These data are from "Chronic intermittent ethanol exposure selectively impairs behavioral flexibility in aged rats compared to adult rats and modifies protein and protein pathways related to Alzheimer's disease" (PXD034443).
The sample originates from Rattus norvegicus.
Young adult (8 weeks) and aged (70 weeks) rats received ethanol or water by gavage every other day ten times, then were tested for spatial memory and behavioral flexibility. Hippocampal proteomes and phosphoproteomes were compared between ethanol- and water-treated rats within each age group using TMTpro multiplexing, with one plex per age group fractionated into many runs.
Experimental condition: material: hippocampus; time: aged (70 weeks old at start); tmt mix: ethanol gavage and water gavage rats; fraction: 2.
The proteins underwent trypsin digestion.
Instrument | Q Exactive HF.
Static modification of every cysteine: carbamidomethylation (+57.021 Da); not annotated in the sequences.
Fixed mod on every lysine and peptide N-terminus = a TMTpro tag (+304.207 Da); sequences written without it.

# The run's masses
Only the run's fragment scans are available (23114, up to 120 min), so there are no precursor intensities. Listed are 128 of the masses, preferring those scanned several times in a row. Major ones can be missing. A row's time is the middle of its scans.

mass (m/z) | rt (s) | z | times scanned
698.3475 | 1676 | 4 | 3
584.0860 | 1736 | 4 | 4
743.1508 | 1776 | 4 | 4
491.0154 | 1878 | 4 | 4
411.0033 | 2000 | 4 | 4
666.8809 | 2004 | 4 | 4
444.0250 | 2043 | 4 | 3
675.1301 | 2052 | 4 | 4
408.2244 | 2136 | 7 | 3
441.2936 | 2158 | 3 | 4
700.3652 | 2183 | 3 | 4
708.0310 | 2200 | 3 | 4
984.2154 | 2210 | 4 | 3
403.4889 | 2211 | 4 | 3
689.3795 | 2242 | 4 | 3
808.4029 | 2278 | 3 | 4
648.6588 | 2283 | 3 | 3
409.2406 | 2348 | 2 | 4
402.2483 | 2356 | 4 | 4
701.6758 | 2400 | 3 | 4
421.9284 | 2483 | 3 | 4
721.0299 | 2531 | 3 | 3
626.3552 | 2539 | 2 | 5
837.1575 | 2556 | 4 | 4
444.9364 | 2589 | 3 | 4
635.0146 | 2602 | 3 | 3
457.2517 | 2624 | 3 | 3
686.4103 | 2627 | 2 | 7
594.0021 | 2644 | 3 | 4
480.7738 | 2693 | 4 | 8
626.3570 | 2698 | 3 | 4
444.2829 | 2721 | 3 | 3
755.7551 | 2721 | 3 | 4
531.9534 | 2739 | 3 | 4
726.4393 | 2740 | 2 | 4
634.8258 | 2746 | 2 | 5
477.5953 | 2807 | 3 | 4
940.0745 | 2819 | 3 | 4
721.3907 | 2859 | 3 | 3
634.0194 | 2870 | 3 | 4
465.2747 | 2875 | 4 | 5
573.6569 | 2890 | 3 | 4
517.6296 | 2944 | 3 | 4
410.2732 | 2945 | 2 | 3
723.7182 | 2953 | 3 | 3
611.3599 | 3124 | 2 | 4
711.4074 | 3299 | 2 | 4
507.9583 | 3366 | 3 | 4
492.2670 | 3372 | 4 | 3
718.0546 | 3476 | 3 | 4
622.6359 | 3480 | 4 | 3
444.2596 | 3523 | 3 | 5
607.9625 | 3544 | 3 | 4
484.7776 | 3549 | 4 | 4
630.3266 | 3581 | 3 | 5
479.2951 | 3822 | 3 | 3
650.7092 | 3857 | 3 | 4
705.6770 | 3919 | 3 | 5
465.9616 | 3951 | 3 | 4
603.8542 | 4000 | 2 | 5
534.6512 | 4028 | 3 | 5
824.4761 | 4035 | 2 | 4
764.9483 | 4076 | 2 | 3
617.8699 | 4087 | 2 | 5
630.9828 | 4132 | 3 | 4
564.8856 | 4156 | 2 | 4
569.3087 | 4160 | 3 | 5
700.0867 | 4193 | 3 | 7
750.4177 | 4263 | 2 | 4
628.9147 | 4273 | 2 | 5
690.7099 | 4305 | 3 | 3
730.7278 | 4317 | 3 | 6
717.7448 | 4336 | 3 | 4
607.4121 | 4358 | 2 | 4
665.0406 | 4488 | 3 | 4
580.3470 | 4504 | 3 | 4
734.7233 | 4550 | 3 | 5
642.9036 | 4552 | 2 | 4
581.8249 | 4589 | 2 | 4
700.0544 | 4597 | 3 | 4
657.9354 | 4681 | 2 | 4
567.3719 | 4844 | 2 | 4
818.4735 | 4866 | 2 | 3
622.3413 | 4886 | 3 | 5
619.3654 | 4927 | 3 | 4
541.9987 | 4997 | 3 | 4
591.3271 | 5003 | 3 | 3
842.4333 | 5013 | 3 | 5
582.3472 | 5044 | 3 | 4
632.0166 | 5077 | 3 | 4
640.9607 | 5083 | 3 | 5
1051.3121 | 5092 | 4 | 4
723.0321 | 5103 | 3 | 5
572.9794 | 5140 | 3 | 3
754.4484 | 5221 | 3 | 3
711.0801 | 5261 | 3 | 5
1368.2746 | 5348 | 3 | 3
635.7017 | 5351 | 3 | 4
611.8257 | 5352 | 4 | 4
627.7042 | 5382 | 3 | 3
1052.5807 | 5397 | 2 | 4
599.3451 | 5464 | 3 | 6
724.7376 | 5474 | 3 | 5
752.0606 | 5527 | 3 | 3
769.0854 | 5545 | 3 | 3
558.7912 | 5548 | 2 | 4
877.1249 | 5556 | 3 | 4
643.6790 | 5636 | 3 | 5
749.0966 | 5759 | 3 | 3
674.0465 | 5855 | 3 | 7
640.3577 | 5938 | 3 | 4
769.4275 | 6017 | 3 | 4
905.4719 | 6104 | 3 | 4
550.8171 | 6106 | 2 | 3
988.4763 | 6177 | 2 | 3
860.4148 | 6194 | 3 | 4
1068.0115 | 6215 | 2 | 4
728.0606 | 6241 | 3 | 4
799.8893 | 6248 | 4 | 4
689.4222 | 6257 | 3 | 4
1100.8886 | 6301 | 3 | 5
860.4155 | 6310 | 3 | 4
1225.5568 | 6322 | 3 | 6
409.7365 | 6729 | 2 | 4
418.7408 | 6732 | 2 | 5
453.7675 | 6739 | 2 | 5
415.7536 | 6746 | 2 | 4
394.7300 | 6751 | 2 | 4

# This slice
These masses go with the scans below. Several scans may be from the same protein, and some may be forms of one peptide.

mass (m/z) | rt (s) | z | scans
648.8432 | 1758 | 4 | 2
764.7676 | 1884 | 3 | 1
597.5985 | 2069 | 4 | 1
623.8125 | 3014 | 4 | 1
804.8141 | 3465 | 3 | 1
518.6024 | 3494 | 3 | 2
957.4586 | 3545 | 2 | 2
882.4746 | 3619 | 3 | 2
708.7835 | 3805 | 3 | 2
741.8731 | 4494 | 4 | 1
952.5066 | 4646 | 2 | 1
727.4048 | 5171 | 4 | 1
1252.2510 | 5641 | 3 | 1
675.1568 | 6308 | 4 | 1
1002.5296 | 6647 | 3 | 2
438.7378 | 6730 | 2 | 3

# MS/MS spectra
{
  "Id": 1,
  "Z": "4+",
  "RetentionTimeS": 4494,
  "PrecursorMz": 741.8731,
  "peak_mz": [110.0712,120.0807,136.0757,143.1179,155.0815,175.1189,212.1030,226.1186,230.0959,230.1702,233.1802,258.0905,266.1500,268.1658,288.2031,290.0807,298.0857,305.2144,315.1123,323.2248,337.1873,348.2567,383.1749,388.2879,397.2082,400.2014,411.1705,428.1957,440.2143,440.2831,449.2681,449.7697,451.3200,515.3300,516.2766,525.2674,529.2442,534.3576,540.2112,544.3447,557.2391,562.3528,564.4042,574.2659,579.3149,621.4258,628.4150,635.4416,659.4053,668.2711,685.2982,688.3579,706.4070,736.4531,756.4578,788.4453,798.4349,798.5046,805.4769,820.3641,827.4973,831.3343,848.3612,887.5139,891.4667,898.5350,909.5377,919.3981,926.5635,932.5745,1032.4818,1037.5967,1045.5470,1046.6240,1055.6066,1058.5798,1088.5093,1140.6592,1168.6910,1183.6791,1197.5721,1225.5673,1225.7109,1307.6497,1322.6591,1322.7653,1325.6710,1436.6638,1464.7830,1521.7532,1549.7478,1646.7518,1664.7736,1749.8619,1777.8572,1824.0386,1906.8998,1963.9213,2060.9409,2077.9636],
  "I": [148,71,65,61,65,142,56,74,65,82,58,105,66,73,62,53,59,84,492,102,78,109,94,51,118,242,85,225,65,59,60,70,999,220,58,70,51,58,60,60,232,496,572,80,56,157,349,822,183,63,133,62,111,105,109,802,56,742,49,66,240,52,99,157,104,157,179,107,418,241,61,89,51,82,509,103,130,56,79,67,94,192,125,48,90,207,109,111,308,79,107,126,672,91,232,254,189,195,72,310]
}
Best candidate: CETMVYHPNIDLEGNVCLNILR
Chance of being right: 99%
Alternative assignments: n/a
Interpreted peaks: y1+ +R 175.1189, y2+ +L 288.2031, y4+ +NI 515.3300, y5+ +L 628.4150, y6+ +C 788.4453, y7+ +V 887.5139, y9+ +GN 1058.5798, b6+ 1088.5093, b7+ +H 1225.5673, b9+ +PN 1436.6638, b10+ +I 1549.7478, b11+ +D 1664.7736, b12+ +L 1777.8572, b13+ +E 1906.8998, b14+ +G 1963.9213, b15+ +N 2077.9636, b11-H2O+ 1646.7518, b15-NH3+ 2060.9409, a7+ 1197.5721, a10+ 1521.7532, a12+ 1749.8619, VYH internal 400.2014, PNID internal 440.2143, imm H 110.0712, imm Y 136.0757, cleaved tag 305.2144

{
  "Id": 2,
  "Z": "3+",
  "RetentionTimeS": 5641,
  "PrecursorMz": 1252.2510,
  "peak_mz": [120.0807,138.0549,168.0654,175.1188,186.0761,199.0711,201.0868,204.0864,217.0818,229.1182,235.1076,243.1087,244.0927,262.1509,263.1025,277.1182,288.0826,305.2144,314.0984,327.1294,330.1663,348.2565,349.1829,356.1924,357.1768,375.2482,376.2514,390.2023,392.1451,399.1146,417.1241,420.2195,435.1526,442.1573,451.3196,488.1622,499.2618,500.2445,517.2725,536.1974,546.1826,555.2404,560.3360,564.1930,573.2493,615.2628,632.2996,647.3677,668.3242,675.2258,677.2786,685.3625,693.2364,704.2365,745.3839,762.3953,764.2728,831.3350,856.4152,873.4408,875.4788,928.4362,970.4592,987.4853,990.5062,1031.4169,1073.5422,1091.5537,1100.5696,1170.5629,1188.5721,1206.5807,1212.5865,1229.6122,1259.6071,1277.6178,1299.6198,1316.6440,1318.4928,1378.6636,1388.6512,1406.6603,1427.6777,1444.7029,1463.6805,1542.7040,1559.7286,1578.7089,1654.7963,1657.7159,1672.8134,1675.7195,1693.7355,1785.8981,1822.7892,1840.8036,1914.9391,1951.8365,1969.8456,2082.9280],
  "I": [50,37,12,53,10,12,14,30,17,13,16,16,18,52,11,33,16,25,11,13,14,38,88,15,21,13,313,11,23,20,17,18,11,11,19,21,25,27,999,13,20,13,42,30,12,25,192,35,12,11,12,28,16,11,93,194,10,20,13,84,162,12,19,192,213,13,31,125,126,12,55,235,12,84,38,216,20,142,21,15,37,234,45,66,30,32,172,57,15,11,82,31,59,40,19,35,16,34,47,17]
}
Best candidate: APSSDLDTDAEGDDFELLDQSELNQLDPASSR
Chance of being right: 99%
Alternative assignments: n/a
Interpreted peaks: y1+ +R 175.1188, y2+ +S 262.1509, y3+ +S 349.1829, y4+ +A 420.2195, y5+ +P 517.2725, y6+ +D 632.2996, y7+ +L 745.3839, y8+ +Q 873.4408, y9+ +N 987.4853, y10+ +L 1100.5696, y11+ +E 1229.6122, y12+ +S 1316.6440, y13+ +Q 1444.7029, y14+ +D 1559.7286, y15+ +L 1672.8134, y16+ +L 1785.8981, y17+ +E 1914.9391, b1+ +A 376.2514, b3+ +PS 560.3360, b4+ +S 647.3677, b5+ +D 762.3953, b6+ +L 875.4788, b7+ +D 990.5062, b8+ +T 1091.5537, b9+ +D 1206.5807, b10+ +A 1277.6178, b11+ +E 1406.6603, b12+ +G 1463.6805, b13+ +D 1578.7089, b14+ +D 1693.7355, b15+ +F 1840.8036, b16+ +E 1969.8456, b17+ +L 2082.9280, y5-H2O+ 499.2618, y5-NH3+ 500.2445, y8-NH3+ 856.4152, y9-NH3+ 970.4592, y11-NH3+ 1212.5865, y12-NH3+ 1299.6198, y13-NH3+ 1427.6777, y14-NH3+ 1542.7040, y15-H2O+ 1654.7963, b8-H2O+ 1073.5422, b9-H2O+ 1188.5721, b10-H2O+ 1259.6071, b11-H2O+ 1388.6512, b14-H2O+ 1675.7195, b15-H2O+ 1822.7892, b16-H2O+ 1951.8365, a1+ 348.2565, a11+ 1378.6636, DT-H2O internal 199.0711, AE internal 201.0868, DT internal 217.0818, DL internal 229.1182, DF-CO internal 235.1076, NQ internal 243.1087, DQ internal 244.0927, DF internal 263.1025, FE internal 277.1182, GDD internal 288.0826, LDT internal 330.1663, LNQ internal 356.1924, LDQ internal 357.1768, FEL internal 390.2023, DFE internal 392.1451, EGDD internal 417.1241, GDDF internal 435.1526, PSSDLD internal 615.2628, imm F 120.0807, cleaved tag 305.2144

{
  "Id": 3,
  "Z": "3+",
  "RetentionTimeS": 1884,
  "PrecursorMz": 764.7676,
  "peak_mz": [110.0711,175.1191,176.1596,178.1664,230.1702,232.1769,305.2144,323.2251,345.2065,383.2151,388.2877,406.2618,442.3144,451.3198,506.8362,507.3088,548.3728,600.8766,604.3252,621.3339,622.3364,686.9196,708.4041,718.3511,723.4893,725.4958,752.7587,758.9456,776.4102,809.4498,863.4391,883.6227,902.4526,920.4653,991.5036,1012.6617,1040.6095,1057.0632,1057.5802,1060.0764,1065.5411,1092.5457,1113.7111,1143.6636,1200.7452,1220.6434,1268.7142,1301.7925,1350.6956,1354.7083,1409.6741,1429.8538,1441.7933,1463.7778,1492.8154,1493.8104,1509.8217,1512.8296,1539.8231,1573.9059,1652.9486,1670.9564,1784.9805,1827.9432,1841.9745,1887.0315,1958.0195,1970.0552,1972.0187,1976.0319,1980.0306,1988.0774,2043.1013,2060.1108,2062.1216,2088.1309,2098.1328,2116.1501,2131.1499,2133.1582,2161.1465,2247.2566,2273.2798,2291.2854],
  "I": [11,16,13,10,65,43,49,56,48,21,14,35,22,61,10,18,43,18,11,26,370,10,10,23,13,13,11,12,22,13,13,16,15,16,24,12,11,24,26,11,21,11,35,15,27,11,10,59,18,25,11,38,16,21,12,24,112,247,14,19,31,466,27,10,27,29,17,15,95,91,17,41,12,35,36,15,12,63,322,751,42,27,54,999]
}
Best candidate: TTDPGSGATSTEKK
Chance of being right: 99%
Alternative assignments: n/a
Interpreted peaks: y1+ +K 451.3198, y2+ +K 883.6227, y2++ 442.3144, y3+ +E 1012.6617, y3++ 506.8362, y4+ +T 1113.7111, y5+ +S 1200.7452, y5++ 600.8766, y6+ +T 1301.7925, y7++ +A 686.9196, y8+ +G 1429.8538, y9++ +S 758.9456, y10+ +G 1573.9059, y11+ +P 1670.9564, y13+ +TD 1887.0315, b1+ +T 406.2618, b2+ +T 507.3088, b3+ +D 622.3364, b5+ +PG 776.4102, b6+ +S 863.4391, b7+ +G 920.4653, b8+ +A 991.5036, b9+ +T 1092.5457, b12+ +STE 1409.6741, b13+ +K 1841.9745, y11-H2O+ 1652.9486, b3-H2O+ 604.3252, b7-H2O+ 902.4526, cleaved tag 305.2144

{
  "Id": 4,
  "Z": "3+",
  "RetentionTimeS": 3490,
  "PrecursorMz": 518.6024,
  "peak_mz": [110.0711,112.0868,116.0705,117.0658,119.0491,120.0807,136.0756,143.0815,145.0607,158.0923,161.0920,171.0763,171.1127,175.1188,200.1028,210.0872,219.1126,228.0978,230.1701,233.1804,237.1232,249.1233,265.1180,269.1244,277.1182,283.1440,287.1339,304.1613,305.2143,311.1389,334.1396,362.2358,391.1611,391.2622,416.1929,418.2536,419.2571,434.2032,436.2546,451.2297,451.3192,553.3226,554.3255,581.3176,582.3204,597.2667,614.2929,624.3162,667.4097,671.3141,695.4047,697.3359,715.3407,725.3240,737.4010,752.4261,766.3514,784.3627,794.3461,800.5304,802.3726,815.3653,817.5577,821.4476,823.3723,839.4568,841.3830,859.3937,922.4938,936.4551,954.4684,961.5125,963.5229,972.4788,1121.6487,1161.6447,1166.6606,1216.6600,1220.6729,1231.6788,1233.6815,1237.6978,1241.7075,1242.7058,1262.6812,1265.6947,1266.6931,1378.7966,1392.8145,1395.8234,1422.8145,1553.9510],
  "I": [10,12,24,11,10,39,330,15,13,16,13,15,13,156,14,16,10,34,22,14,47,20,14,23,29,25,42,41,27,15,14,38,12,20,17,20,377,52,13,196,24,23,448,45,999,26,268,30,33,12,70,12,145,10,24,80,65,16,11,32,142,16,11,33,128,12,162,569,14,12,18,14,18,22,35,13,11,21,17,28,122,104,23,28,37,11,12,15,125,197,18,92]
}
Best candidate: GGYIGSTYFER
Chance of being right: 99%
Alternative assignments: n/a
Interpreted peaks: y1+ +R 175.1188, y2+ +E 304.1613, y3+ +F 451.2297, y4+ +Y 614.2929, y5+ +T 715.3407, y6+ +S 802.3726, y7+ +G 859.3937, y8+ +I 972.4788, b1+ +G 362.2358, b2+ +G 419.2571, b3+ +Y 582.3204, b4+ +I 695.4047, b5+ +G 752.4261, b6+ +S 839.4568, y1-NH3+ 158.0923, y2-NH3+ 287.1339, y3-NH3+ 434.2032, y4-NH3+ 597.2667, y5-H2O+ 697.3359, y6-H2O+ 784.3627, y7-H2O+ 841.3830, y8-H2O+ 954.4684, b6-H2O+ 821.4476, b7-H2O+ 922.4938, a2+ 391.2622, a3+ 554.3255, a4+ 667.4097, GS-CO internal 117.0658, GS internal 145.0607, IG internal 171.1127, TY-CO internal 237.1232, FE-CO internal 249.1233, TY internal 265.1180, FE internal 277.1182, YF-CO internal 283.1440, YF internal 311.1389, imm R-NH3 112.0868, imm F 120.0807, imm Y 136.0756, cleaved tag 305.2143

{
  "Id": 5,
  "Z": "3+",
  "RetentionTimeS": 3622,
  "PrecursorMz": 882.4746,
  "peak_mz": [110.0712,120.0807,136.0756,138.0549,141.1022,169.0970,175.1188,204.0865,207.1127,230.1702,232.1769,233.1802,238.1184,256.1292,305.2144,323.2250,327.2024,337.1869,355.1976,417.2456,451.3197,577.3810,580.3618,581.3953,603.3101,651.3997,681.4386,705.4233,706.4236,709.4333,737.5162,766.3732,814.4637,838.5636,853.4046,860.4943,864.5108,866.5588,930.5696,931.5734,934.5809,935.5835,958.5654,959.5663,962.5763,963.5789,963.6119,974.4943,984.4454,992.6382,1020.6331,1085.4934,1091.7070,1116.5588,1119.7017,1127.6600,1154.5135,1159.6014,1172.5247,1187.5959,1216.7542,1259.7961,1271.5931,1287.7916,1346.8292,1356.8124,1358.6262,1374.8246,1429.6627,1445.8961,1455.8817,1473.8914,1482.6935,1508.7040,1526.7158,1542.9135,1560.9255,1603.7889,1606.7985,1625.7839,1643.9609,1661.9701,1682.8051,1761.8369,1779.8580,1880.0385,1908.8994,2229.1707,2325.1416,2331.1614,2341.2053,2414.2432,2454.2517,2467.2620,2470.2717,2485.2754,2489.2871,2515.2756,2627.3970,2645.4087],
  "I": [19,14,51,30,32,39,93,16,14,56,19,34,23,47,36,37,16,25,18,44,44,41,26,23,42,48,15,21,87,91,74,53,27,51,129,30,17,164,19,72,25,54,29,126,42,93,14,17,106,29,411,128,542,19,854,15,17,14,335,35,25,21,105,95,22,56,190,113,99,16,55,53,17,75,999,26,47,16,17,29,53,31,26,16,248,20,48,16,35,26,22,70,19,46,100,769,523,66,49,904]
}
Best candidate: KEPGVPASVSTMSYGELER
Chance of being right: 99%
Alternative assignments: n/a
Interpreted peaks: y1+ +R 175.1188, y3+ +LE 417.2456, y5+ +GE 603.3101, y6+ +Y 766.3732, y7+ +S 853.4046, y8+ +M 984.4454, y9+ +T 1085.4934, y10+ +S 1172.5247, y11+ +V 1271.5931, y12+ +S 1358.6262, y13+ +A 1429.6627, y14+ +P 1526.7158, y15+ +V 1625.7839, y16+ +G 1682.8051, y17+ +P 1779.8580, y18+ +E 1908.8994, b1+ +K 737.5162, b2+ +E 866.5588, b3+ +P 963.6119, b4+ +G 1020.6331, b5+ +V 1119.7017, b6+ +P 1216.7542, b7+ +A 1287.7916, b8+ +S 1374.8246, b9+ +V 1473.8914, b10+ +S 1560.9255, b11+ +T 1661.9701, b13+ +MS 1880.0385, b16+ +YGE 2229.1707, y10-H2O+ 1154.5135, y14-H2O+ 1508.7040, y17-H2O+ 1761.8369, b8-H2O+ 1356.8124, b9-H2O+ 1455.8817, b10-H2O+ 1542.9135, b11-H2O+ 1643.9609, b18-NH3+ 2454.2517, a2+ 838.5636, a4+ 992.6382, a5+ 1091.7070, a7+ 1259.7961, a8+ 1346.8292, a9+ 1445.8961, parent+ 2645.4087, PA-CO internal 141.1022, PA internal 169.0970, PAS-H2O internal 238.1184, PAS internal 256.1292, VPAS internal 355.1976, imm Y 136.0756, cleaved tag 305.2144

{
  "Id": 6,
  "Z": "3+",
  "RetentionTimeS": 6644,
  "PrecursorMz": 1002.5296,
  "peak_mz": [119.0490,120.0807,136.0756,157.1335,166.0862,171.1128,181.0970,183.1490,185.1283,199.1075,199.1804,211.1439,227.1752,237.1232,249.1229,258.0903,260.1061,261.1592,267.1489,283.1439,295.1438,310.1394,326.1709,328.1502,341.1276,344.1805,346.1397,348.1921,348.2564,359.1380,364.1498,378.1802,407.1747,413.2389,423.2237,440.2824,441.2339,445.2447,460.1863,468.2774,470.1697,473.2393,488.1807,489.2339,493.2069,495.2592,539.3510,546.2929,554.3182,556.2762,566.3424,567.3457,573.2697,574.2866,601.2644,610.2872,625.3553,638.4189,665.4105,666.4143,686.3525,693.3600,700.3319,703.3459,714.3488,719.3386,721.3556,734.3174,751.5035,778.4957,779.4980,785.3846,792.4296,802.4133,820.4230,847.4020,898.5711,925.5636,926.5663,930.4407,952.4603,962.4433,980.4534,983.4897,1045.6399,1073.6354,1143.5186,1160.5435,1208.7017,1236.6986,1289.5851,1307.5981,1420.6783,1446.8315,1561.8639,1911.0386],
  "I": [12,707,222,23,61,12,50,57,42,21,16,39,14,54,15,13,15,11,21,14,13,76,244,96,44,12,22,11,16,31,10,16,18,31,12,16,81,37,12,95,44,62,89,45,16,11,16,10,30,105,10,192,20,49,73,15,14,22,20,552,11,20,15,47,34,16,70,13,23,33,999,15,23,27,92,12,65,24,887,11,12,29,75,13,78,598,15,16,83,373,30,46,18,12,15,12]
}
Best candidate: YVVLFFYPLDFTFVCPTEIIAF
Chance of being right: 99%
Alternative assignments: n/a
Interpreted peaks: y1+ +F 166.0862, y2+ +A 237.1232, b1+ +Y 468.2774, b2+ +V 567.3457, b3+ +V 666.4143, b4+ +L 779.4980, b5+ +F 926.5663, b6+ +F 1073.6354, b7+ +Y 1236.6986, b9+ +PL 1446.8315, b10+ +D 1561.8639, a1+ 440.2824, a2+ 539.3510, a3+ 638.4189, a4+ 751.5035, a5+ 898.5711, a6+ 1045.6399, a7+ 1208.7017, IA-CO internal 157.1335, PT-CO internal 171.1128, PT-H2O internal 181.0970, PL-CO internal 183.1490, IA internal 185.1283, PT internal 199.1075, II-CO internal 199.1804, PL internal 211.1439, II internal 227.1752, FT internal 249.1229, CP internal 258.0903, VC internal 260.1061, LF internal 261.1592, FF-CO internal 267.1489, FF internal 295.1438, PTE-H2O internal 310.1394, PLD internal 326.1709, PTE internal 328.1502, CPT-H2O internal 341.1276, TEI internal 344.1805, DFT-H2O internal 346.1397, TFV internal 348.1921, CPT internal 359.1380, DFT internal 364.1498, FVC internal 407.1747, PTEI internal 441.2339, PLDF internal 473.2393, CPTE internal 488.1807, YPLD internal 489.2339, FTFV internal 495.2592, PTEII internal 554.3182, PLDFT internal 574.2866, PTEIIA internal 625.3553, PLDFTF internal 721.3556, imm F 120.0807, imm Y 136.0756

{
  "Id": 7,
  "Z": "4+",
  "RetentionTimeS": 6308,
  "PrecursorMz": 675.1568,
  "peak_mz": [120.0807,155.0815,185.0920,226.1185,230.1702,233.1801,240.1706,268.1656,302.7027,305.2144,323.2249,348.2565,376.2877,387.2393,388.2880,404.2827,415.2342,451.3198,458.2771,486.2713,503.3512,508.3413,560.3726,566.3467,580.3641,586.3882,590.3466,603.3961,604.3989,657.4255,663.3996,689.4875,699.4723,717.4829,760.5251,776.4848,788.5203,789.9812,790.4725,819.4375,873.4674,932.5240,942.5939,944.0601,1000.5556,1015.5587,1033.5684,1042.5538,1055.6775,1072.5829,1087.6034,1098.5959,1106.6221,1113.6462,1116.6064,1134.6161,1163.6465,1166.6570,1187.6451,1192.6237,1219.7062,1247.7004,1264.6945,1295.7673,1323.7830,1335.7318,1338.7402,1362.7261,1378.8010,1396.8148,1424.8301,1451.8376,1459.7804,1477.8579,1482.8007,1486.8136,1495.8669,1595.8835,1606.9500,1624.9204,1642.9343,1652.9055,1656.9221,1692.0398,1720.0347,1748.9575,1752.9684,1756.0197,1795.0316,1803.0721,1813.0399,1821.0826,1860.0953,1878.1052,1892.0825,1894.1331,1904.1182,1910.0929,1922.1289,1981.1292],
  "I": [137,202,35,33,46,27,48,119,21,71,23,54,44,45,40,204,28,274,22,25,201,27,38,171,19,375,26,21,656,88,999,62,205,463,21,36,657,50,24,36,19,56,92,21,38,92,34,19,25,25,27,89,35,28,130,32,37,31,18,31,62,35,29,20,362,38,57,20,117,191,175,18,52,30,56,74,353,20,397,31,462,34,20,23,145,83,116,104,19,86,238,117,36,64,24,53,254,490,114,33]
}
Best candidate: none found

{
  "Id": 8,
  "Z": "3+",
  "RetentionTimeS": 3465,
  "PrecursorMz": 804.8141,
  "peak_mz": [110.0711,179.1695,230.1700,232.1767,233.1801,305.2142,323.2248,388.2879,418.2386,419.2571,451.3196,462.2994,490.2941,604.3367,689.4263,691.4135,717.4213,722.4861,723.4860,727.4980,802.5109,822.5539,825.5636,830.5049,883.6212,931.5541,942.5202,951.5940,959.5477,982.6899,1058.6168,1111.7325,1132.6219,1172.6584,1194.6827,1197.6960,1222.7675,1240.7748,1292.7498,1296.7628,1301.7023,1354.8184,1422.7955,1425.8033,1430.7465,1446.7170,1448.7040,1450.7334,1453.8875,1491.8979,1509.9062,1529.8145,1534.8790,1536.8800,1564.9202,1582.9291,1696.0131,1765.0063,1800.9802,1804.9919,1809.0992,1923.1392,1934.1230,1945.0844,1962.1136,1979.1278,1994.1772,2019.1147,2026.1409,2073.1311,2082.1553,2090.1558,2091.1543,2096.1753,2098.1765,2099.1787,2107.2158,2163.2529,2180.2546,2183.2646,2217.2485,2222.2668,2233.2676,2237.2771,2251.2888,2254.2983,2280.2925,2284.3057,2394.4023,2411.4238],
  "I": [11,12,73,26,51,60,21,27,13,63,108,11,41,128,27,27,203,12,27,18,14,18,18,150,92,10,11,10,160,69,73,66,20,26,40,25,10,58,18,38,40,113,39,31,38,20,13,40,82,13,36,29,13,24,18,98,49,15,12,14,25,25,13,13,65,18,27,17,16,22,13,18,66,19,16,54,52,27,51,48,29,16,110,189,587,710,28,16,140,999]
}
Best candidate: NANLIEVNEEVKK
Chance of being right: 99%
Alternative assignments: n/a
Interpreted peaks: y1+ +K 451.3196, y2+ +K 883.6212, y3+ +V 982.6899, y4+ +E 1111.7325, y5+ +E 1240.7748, y6+ +N 1354.8184, y7+ +V 1453.8875, y8+ +E 1582.9291, y9+ +I 1696.0131, y10+ +L 1809.0992, y11+ +N 1923.1392, y12+ +A 1994.1772, b1+ +N 419.2571, b2+ +A 490.2941, b3+ +N 604.3367, b4+ +L 717.4213, b5+ +I 830.5049, b6+ +E 959.5477, b7+ +V 1058.6168, b8+ +N 1172.6584, b9+ +E 1301.7023, b10+ +E 1430.7465, b11+ +V 1529.8145, b12+ +K 1962.1136, y5-H2O+ 1222.7675, y8-H2O+ 1564.9202, b6-NH3+ 942.5202, b12-NH3+ 1945.0844, a2+ 462.2994, a4+ 689.4263, a5+ 802.5109, a6+ 931.5541, a12+ 1934.1230, cleaved tag 305.2142

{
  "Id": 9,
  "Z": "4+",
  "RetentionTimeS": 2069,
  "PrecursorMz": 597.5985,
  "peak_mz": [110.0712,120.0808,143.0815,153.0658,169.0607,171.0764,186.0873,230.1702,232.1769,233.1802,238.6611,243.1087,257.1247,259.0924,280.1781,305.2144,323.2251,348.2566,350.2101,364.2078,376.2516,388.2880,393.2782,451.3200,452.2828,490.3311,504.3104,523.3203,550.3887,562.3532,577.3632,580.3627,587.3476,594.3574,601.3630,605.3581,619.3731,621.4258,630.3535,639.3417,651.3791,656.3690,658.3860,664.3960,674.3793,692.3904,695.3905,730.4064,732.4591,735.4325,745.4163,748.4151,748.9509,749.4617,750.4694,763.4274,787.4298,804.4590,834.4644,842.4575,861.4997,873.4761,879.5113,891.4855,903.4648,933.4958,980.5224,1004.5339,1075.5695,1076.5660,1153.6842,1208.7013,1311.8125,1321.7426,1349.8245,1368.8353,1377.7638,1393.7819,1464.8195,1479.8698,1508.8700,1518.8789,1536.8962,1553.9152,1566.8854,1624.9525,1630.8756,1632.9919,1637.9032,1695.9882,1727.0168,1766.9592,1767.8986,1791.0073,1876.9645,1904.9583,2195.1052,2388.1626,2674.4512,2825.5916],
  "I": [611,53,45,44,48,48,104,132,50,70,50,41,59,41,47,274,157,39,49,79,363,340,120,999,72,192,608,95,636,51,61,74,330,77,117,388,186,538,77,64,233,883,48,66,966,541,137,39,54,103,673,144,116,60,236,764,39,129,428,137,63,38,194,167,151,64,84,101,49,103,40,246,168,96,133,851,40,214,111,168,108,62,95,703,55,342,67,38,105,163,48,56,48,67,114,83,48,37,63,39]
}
Best candidate: AQTSAAGQGKEEAVK
Chance of being right: 99%
Alternative assignments: n/a
Interpreted peaks: y1+ +K 451.3200, y2+ +V 550.3887, y3+ +A 621.4258, y4+ +E 750.4694, y5+ +E 879.5113, y6+ +K 1311.8125, y7+ +G 1368.8353, y8++ +Q 748.9509, y9+ +G 1553.9152, y10+ +A 1624.9525, y11+ +A 1695.9882, b1+ +A 376.2516, b2+ +Q 504.3104, b3+ +T 605.3581, b4+ +S 692.3904, b5+ +A 763.4274, b6+ +A 834.4644, b7+ +G 891.4855, b9+ +QG 1076.5660, b10+ +K 1508.8700, b11+ +E 1637.9032, b12+ +E 1766.9592, y4-H2O+ 732.4591, y5-H2O+ 861.4997, y8-NH3+ 1479.8698, y9-NH3+ 1536.8962, y10-NH3++ 804.4590, b3-H2O+ 587.3476, b4-H2O+ 674.3793, b5-H2O+ 745.4163, b7-H2O+ 873.4761, a1+ 348.2566, a3+ 577.3632, a4+ 664.3960, a5+ 735.4325, AA internal 143.0815, GQ internal 186.0873, GQG internal 243.1087, AGQ internal 257.1247, EE internal 259.0924, GK internal 490.3311, KE internal 562.3532, GKE-H2O internal 601.3630, GKE internal 619.3731, GKEE internal 748.4151, cleaved tag 305.2144

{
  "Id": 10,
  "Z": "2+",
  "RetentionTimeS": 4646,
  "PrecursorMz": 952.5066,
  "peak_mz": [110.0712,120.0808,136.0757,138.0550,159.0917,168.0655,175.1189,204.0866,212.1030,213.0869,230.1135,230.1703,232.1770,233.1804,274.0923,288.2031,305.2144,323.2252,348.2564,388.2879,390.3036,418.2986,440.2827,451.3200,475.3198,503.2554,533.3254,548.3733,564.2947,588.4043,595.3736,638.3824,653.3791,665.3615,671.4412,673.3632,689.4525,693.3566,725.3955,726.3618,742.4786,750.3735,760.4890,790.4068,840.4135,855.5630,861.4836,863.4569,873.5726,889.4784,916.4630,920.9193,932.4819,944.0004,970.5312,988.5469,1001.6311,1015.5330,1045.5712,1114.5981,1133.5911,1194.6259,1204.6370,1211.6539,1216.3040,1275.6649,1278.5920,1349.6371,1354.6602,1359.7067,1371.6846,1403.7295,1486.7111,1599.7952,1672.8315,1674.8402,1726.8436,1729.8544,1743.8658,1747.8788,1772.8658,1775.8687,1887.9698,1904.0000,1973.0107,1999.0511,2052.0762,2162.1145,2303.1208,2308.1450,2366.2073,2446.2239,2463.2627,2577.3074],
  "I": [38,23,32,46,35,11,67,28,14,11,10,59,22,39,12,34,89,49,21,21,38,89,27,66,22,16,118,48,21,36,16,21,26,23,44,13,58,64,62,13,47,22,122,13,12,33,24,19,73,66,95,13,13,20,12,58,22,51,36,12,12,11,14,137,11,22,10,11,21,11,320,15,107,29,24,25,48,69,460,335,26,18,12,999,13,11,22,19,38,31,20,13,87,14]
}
Best candidate: LDCPVVGWQQELR
Chance of being right: 99%
Alternative assignments: n/a
Interpreted peaks: y1+ +R 175.1189, y2+ +L 288.2031, y5+ +QQE 673.3632, y7+ +GW 916.4630, y8+ +V 1015.5330, y9+ +V 1114.5981, y10+ +P 1211.6539, y11+ +C 1371.6846, y12+ +D 1486.7111, b1+ +L 418.2986, b2+ +D 533.3254, b3+ +C 693.3566, b4+ +P 790.4068, b5+ +V 889.4784, b6+ +V 988.5469, b7+ +G 1045.5712, b9+ +WQ 1359.7067, y10-NH3+ 1194.6259, y11-NH3+ 1354.6602, b6-H2O+ 970.5312, a1+ 390.3036, a3+ 665.3615, a5+ 861.4836, parent-NH3++ 944.0004, parent+ 1904.0000, imm W 159.0917, cleaved tag 305.2144

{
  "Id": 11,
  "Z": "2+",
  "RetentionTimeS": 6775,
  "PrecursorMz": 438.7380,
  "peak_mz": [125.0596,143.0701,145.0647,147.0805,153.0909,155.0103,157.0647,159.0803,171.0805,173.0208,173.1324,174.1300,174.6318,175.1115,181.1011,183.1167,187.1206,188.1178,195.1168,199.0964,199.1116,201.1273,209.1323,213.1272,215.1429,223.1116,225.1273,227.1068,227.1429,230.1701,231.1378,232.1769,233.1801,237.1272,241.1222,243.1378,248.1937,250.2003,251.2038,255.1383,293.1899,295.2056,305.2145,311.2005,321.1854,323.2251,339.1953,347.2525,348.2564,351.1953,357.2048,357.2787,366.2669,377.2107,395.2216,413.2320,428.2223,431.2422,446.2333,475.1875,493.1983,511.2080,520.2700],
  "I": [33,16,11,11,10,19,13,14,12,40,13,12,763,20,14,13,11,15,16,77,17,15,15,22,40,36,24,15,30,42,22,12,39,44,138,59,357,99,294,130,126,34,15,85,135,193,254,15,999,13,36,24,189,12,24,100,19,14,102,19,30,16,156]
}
Best candidate: no reliable match

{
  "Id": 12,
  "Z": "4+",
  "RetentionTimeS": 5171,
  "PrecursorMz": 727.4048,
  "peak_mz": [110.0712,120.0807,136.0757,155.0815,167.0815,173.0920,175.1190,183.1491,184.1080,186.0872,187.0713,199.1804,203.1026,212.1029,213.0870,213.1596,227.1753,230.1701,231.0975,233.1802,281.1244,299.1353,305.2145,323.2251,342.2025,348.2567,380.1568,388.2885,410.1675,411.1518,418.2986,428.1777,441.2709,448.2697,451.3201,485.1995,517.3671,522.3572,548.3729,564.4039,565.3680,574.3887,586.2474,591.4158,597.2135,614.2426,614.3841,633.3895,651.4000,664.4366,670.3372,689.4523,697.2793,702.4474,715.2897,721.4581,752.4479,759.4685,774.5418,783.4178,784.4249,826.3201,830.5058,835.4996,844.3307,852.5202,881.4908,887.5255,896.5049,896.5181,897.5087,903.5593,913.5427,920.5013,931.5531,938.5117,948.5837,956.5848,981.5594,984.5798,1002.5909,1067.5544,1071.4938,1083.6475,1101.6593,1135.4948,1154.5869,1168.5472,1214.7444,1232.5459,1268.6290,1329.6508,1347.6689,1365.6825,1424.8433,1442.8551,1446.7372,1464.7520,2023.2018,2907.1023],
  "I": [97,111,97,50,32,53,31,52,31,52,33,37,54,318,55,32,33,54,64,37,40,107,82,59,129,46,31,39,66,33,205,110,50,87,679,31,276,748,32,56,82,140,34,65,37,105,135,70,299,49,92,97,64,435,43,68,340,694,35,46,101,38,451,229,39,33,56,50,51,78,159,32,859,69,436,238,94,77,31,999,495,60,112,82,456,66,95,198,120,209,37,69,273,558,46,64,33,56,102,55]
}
Best candidate: LVGQGATAVLLDVPNSEGETEAK
Chance of being right: 99%
Alternative assignments: n/a
Interpreted peaks: y1+ +K 451.3201, y2+ +A 522.3572, y3+ +E 651.4000, y4+ +T 752.4479, y5+ +E 881.4908, y6+ +G 938.5117, y7+ +E 1067.5544, y8+ +S 1154.5869, y9+ +N 1268.6290, y10+ +P 1365.6825, y11+ +V 1464.7520, b1+ +L 418.2986, b2+ +V 517.3671, b3+ +G 574.3887, b4+ +Q 702.4474, b5+ +G 759.4685, b6+ +A 830.5058, b7+ +T 931.5531, b8+ +A 1002.5909, b9+ +V 1101.6593, b10+ +L 1214.7444, b12+ +LD 1442.8551, y3-H2O+ 633.3895, y6-H2O+ 920.5013, y10-H2O+ 1347.6689, y11-H2O+ 1446.7372, b7-H2O+ 913.5427, b8-H2O+ 984.5798, b9-H2O+ 1083.6475, b12-H2O+ 1424.8433, a7+ 903.5593, AT-H2O internal 155.0815, AT internal 173.0920, PN-CO internal 184.1080, GQ internal 186.0872, EG internal 187.0713, LL-CO internal 199.1804, ET-CO internal 203.1026, PN internal 212.1029, ET-H2O internal 213.0870, VL internal 213.1596, LL internal 227.1753, ET internal 231.0975, PNS-H2O internal 281.1244, PNS internal 299.1353, LLD internal 342.2025, PNSE internal 428.1777, VLLD internal 441.2709, PNSEG internal 485.1995, PNSEGE internal 614.2426, cleaved tag 305.2145
Looks chimeric with: LFVGNLPPDITEEEM(ox)R [z=3] - y1+ 175.1190, b2+ 565.3680, b3+ 664.4366, b4+ 721.4581, b5+ 835.4996, b6+ 948.5837, y9+ 1135.4948, y10+ 1232.5459

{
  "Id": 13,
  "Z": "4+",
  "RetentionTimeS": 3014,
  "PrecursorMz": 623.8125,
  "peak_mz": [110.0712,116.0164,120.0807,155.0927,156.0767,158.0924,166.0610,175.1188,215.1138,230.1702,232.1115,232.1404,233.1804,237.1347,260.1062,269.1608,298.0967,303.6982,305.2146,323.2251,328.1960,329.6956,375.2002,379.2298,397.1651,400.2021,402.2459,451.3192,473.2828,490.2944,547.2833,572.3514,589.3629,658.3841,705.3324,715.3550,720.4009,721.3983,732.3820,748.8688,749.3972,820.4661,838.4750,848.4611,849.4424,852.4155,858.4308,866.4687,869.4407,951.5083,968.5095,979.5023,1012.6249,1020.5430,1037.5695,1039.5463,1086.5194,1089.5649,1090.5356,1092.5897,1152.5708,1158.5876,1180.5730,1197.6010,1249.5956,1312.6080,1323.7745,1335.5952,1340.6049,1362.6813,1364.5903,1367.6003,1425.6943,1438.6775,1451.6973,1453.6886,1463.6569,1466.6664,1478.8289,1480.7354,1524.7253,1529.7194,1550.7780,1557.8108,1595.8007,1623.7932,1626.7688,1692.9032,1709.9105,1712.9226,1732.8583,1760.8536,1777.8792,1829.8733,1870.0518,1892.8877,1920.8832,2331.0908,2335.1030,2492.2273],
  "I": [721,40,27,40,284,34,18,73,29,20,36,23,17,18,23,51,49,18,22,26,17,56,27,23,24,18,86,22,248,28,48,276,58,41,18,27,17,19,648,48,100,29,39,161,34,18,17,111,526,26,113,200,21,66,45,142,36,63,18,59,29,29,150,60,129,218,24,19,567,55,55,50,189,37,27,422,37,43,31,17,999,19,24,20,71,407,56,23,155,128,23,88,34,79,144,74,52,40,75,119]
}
Best candidate: FREEPGCCIAVHCVAGLGR
Chance of being right: 99%
Alternative assignments: n/a
Interpreted peaks: y1+ +R 175.1188, y2+ +G 232.1404, y4+ +GL 402.2459, y5+ +A 473.2828, y6+ +V 572.3514, y7+ +C 732.3820, y8+ +H 869.4407, y9+ +V 968.5095, y10+ +A 1039.5463, y14+ 1529.7194, y15+ +P 1626.7688, b4+ 866.4687, b6+ +PG 1020.5430, b7+ +C 1180.5730, b8+ +C 1340.6049, b9+ +I 1453.6886, b10+ +A 1524.7253, b11+ +V 1623.7932, b12+ +H 1760.8536, b13+ +C 1920.8832, y1-NH3+ 158.0924, y2-NH3+ 215.1138, y3-NH3+ 328.1960, y7-NH3+ 715.3550, y8-NH3+ 852.4155, b3-NH3+ 720.4009, b4-H2O+ 848.4611, b4-NH3+ 849.4424, a4+ 838.4750, a8+ 1312.6080, a9+ 1425.6943, a11+ 1595.8007, a12+ 1732.8583, a13+ 1892.8877, parent+ 2492.2273, CV-CO internal 232.1115, VH internal 237.1347, CV internal 260.1062, HC internal 298.0967, VHC internal 397.1651, imm H 110.0712, imm F 120.0807, cleaved tag 305.2146

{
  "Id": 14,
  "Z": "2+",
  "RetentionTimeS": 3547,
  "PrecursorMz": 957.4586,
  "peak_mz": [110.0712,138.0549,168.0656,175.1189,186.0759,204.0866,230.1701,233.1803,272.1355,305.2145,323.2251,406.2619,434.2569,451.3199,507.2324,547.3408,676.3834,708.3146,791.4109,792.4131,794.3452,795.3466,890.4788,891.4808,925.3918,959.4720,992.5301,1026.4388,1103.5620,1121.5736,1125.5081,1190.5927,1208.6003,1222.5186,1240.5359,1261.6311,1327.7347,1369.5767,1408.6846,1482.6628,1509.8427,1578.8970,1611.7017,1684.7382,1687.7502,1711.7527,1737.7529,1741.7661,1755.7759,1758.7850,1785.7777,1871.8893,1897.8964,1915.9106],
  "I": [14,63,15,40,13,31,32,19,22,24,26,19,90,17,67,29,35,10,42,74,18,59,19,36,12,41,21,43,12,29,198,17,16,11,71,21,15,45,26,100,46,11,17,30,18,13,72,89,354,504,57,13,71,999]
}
Best candidate: ELEDVTESAESMNR
Chance of being right: 90%
Alternative assignments: n/a
Interpreted peaks: y1+ +R 175.1189, y4+ +SMN 507.2324, y7+ +SAE 794.3452, b1+ +E 434.2569, b2+ +L 547.3408, b3+ +E 676.3834, b4+ +D 791.4109, b5+ +V 890.4788, y2-NH3+ 272.1355, a1+ 406.2619, cleaved tag 305.2145

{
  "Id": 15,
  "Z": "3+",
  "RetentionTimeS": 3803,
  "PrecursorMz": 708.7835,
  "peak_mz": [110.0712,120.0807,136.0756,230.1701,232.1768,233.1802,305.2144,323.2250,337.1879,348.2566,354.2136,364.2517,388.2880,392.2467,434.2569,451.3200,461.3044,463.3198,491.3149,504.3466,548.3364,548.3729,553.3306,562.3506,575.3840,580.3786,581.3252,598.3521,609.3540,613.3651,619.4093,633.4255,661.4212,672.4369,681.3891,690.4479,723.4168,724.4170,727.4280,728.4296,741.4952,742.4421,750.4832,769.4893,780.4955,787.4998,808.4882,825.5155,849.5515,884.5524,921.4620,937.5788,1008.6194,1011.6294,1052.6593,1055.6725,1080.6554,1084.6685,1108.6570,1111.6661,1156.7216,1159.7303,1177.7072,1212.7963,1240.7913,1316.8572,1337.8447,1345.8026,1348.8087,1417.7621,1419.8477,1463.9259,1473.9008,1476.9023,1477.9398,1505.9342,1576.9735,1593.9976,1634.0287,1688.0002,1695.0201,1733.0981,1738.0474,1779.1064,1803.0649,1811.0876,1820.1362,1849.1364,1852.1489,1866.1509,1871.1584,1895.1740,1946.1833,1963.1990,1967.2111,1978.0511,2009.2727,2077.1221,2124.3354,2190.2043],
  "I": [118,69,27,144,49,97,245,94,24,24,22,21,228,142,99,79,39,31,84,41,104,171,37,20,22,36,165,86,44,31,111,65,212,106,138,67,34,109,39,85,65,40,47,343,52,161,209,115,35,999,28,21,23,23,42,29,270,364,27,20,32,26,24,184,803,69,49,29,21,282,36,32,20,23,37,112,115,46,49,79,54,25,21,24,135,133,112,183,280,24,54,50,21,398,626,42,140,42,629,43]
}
Best candidate: SVGLFKPPAAKP
Chance of being right: 99%
Alternative assignments: n/a
Interpreted peaks: y2+ +KP 548.3729, y3+ +A 619.4093, y4+ +A 690.4479, y5+ +P 787.4998, y6+ +P 884.5524, y7+ +K 1316.8572, y8+ +F 1463.9259, y10+ +GL 1634.0287, y11+ +V 1733.0981, b1+ +S 392.2467, b2+ +V 491.3149, b3+ +G 548.3364, b4+ +L 661.4212, b5+ +F 808.4882, b6+ +K 1240.7913, b7+ +P 1337.8447, b9+ +PA 1505.9342, b10+ +A 1576.9735, b11+ +K 2009.2727, y4-H2O+ 672.4369, y9-NH3++ 780.4955, a1+ 364.2517, a2+ 463.3198, a4+ 633.4255, a6+ 1212.7963, a9+ 1477.9398, parent+ 2124.3354, PPAA internal 337.1879, AAK internal 575.3840, GLFK internal 750.4832, PPAAK internal 769.4893, imm F 120.0807, cleaved tag 305.2144

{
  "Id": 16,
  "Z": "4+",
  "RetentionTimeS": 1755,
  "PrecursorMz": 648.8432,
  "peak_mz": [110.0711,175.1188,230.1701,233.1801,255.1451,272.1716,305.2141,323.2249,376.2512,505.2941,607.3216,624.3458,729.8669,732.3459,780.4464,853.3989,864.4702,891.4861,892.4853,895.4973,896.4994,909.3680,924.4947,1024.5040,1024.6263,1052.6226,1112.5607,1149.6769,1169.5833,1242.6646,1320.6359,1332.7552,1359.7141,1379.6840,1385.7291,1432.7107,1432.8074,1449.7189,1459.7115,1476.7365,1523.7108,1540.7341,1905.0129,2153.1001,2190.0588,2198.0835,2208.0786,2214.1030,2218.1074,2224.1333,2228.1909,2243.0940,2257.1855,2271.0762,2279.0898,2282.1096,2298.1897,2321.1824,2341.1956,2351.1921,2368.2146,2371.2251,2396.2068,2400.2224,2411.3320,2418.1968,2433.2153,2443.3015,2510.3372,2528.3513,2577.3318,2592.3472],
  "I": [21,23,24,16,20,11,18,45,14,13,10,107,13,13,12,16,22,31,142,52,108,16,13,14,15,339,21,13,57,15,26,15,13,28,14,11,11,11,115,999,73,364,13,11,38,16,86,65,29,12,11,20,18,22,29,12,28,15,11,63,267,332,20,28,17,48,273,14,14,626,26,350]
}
Best candidate: AEKDPPSM(ox)ACTRPPSAPR
Chance of being right: 99%
Alternative assignments: n/a
Interpreted peaks: y1+ +R 175.1188, y2+ +P 272.1716, y6+ 624.3458, y7+ +R 780.4464, y10+ +ACT 1112.5607, y14+ 1540.7341, b1+ +A 376.2512, b2+ +E 505.2941, b4+ +KD 1052.6226, b5+ +P 1149.6769, b16+ 2321.1824, y2-NH3+ 255.1451, y6-NH3+ 607.3216, y8-NH3+ 864.4702, y9-NH3+ 1024.5040, y13-CH4SO+ 1379.6840, y14-CH4SO+ 1476.7365, y14-NH3+ 1523.7108, y17-CH4SO+ 2153.1001, b12-CH4SO+ 1905.0129, b16-CH4SO+ 2257.1855, b17-H2O+ 2400.2224, a4+ 1024.6263, parent+ 2592.3472, cleaved tag 305.2141

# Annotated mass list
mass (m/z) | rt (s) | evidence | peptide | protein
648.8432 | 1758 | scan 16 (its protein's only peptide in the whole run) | AEKDPPSM(ox)ACTRPPSAPR | Epha6 (or a close relative) (rests on one peptide)
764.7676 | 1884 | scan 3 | TTDPGSGATSTEKK | Fam210b
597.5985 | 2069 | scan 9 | AQTSAAGQGKEEAVK | Myh14
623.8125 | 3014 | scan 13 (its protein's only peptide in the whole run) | FREEPGCCIAVHCVAGLGR | Ptp4a1 (rests on one peptide)
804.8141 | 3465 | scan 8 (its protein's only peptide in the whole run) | NANLIEVNEEVKK | Similar to CG14980-PB, isoform CRA_a (A6K1I5) (rests on one peptide)
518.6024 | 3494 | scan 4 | GGYIGSTYFER | Ube2m
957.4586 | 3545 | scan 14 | ELEDVTESAESMNR | Myh14
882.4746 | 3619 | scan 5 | KEPGVPASVSTMSYGELER | Myh14
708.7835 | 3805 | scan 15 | SVGLFKPPAAKP | Fam210b
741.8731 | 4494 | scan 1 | CETMVYHPNIDLEGNVCLNILR | Ube2m
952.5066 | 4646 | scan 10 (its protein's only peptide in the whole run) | LDCPVVGWQQELR | Dhrs13 (rests on one peptide)
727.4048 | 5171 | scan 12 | LVGQGATAVLLDVPNSEGETEAK | Hsd17b10
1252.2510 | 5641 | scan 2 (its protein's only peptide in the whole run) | APSSDLDTDAEGDDFELLDQSELNQLDPASSR | Retreg3 (rests on one peptide)
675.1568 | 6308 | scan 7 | unassigned | -
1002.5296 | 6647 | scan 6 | YVVLFFYPLDFTFVCPTEIIAF | Prdx2
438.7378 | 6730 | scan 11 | unassigned | -

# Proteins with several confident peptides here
- Scans 1 and 4: 2 peptides of Charged multivesicular body protein 2A (Ube2m, A0A8I5ZYZ8). These scans cover residues 281-302 and 356-366 of its 369 residues.
- Scans 3 and 15: 2 peptides of Similar to RIKEN cDNA 2010011I20 (Predicted), isoform CRA_a (Fam210b, F7FD17). These scans cover residues 67-80 and 179-190 of its 190 residues.
- Scans 5, 9 and 14: 3 peptides of Myosin heavy chain 14 (Myh14, F1LNF0). These scans cover residues 235-253, 1665-1679 and 1940-1953 of its 2013 residues.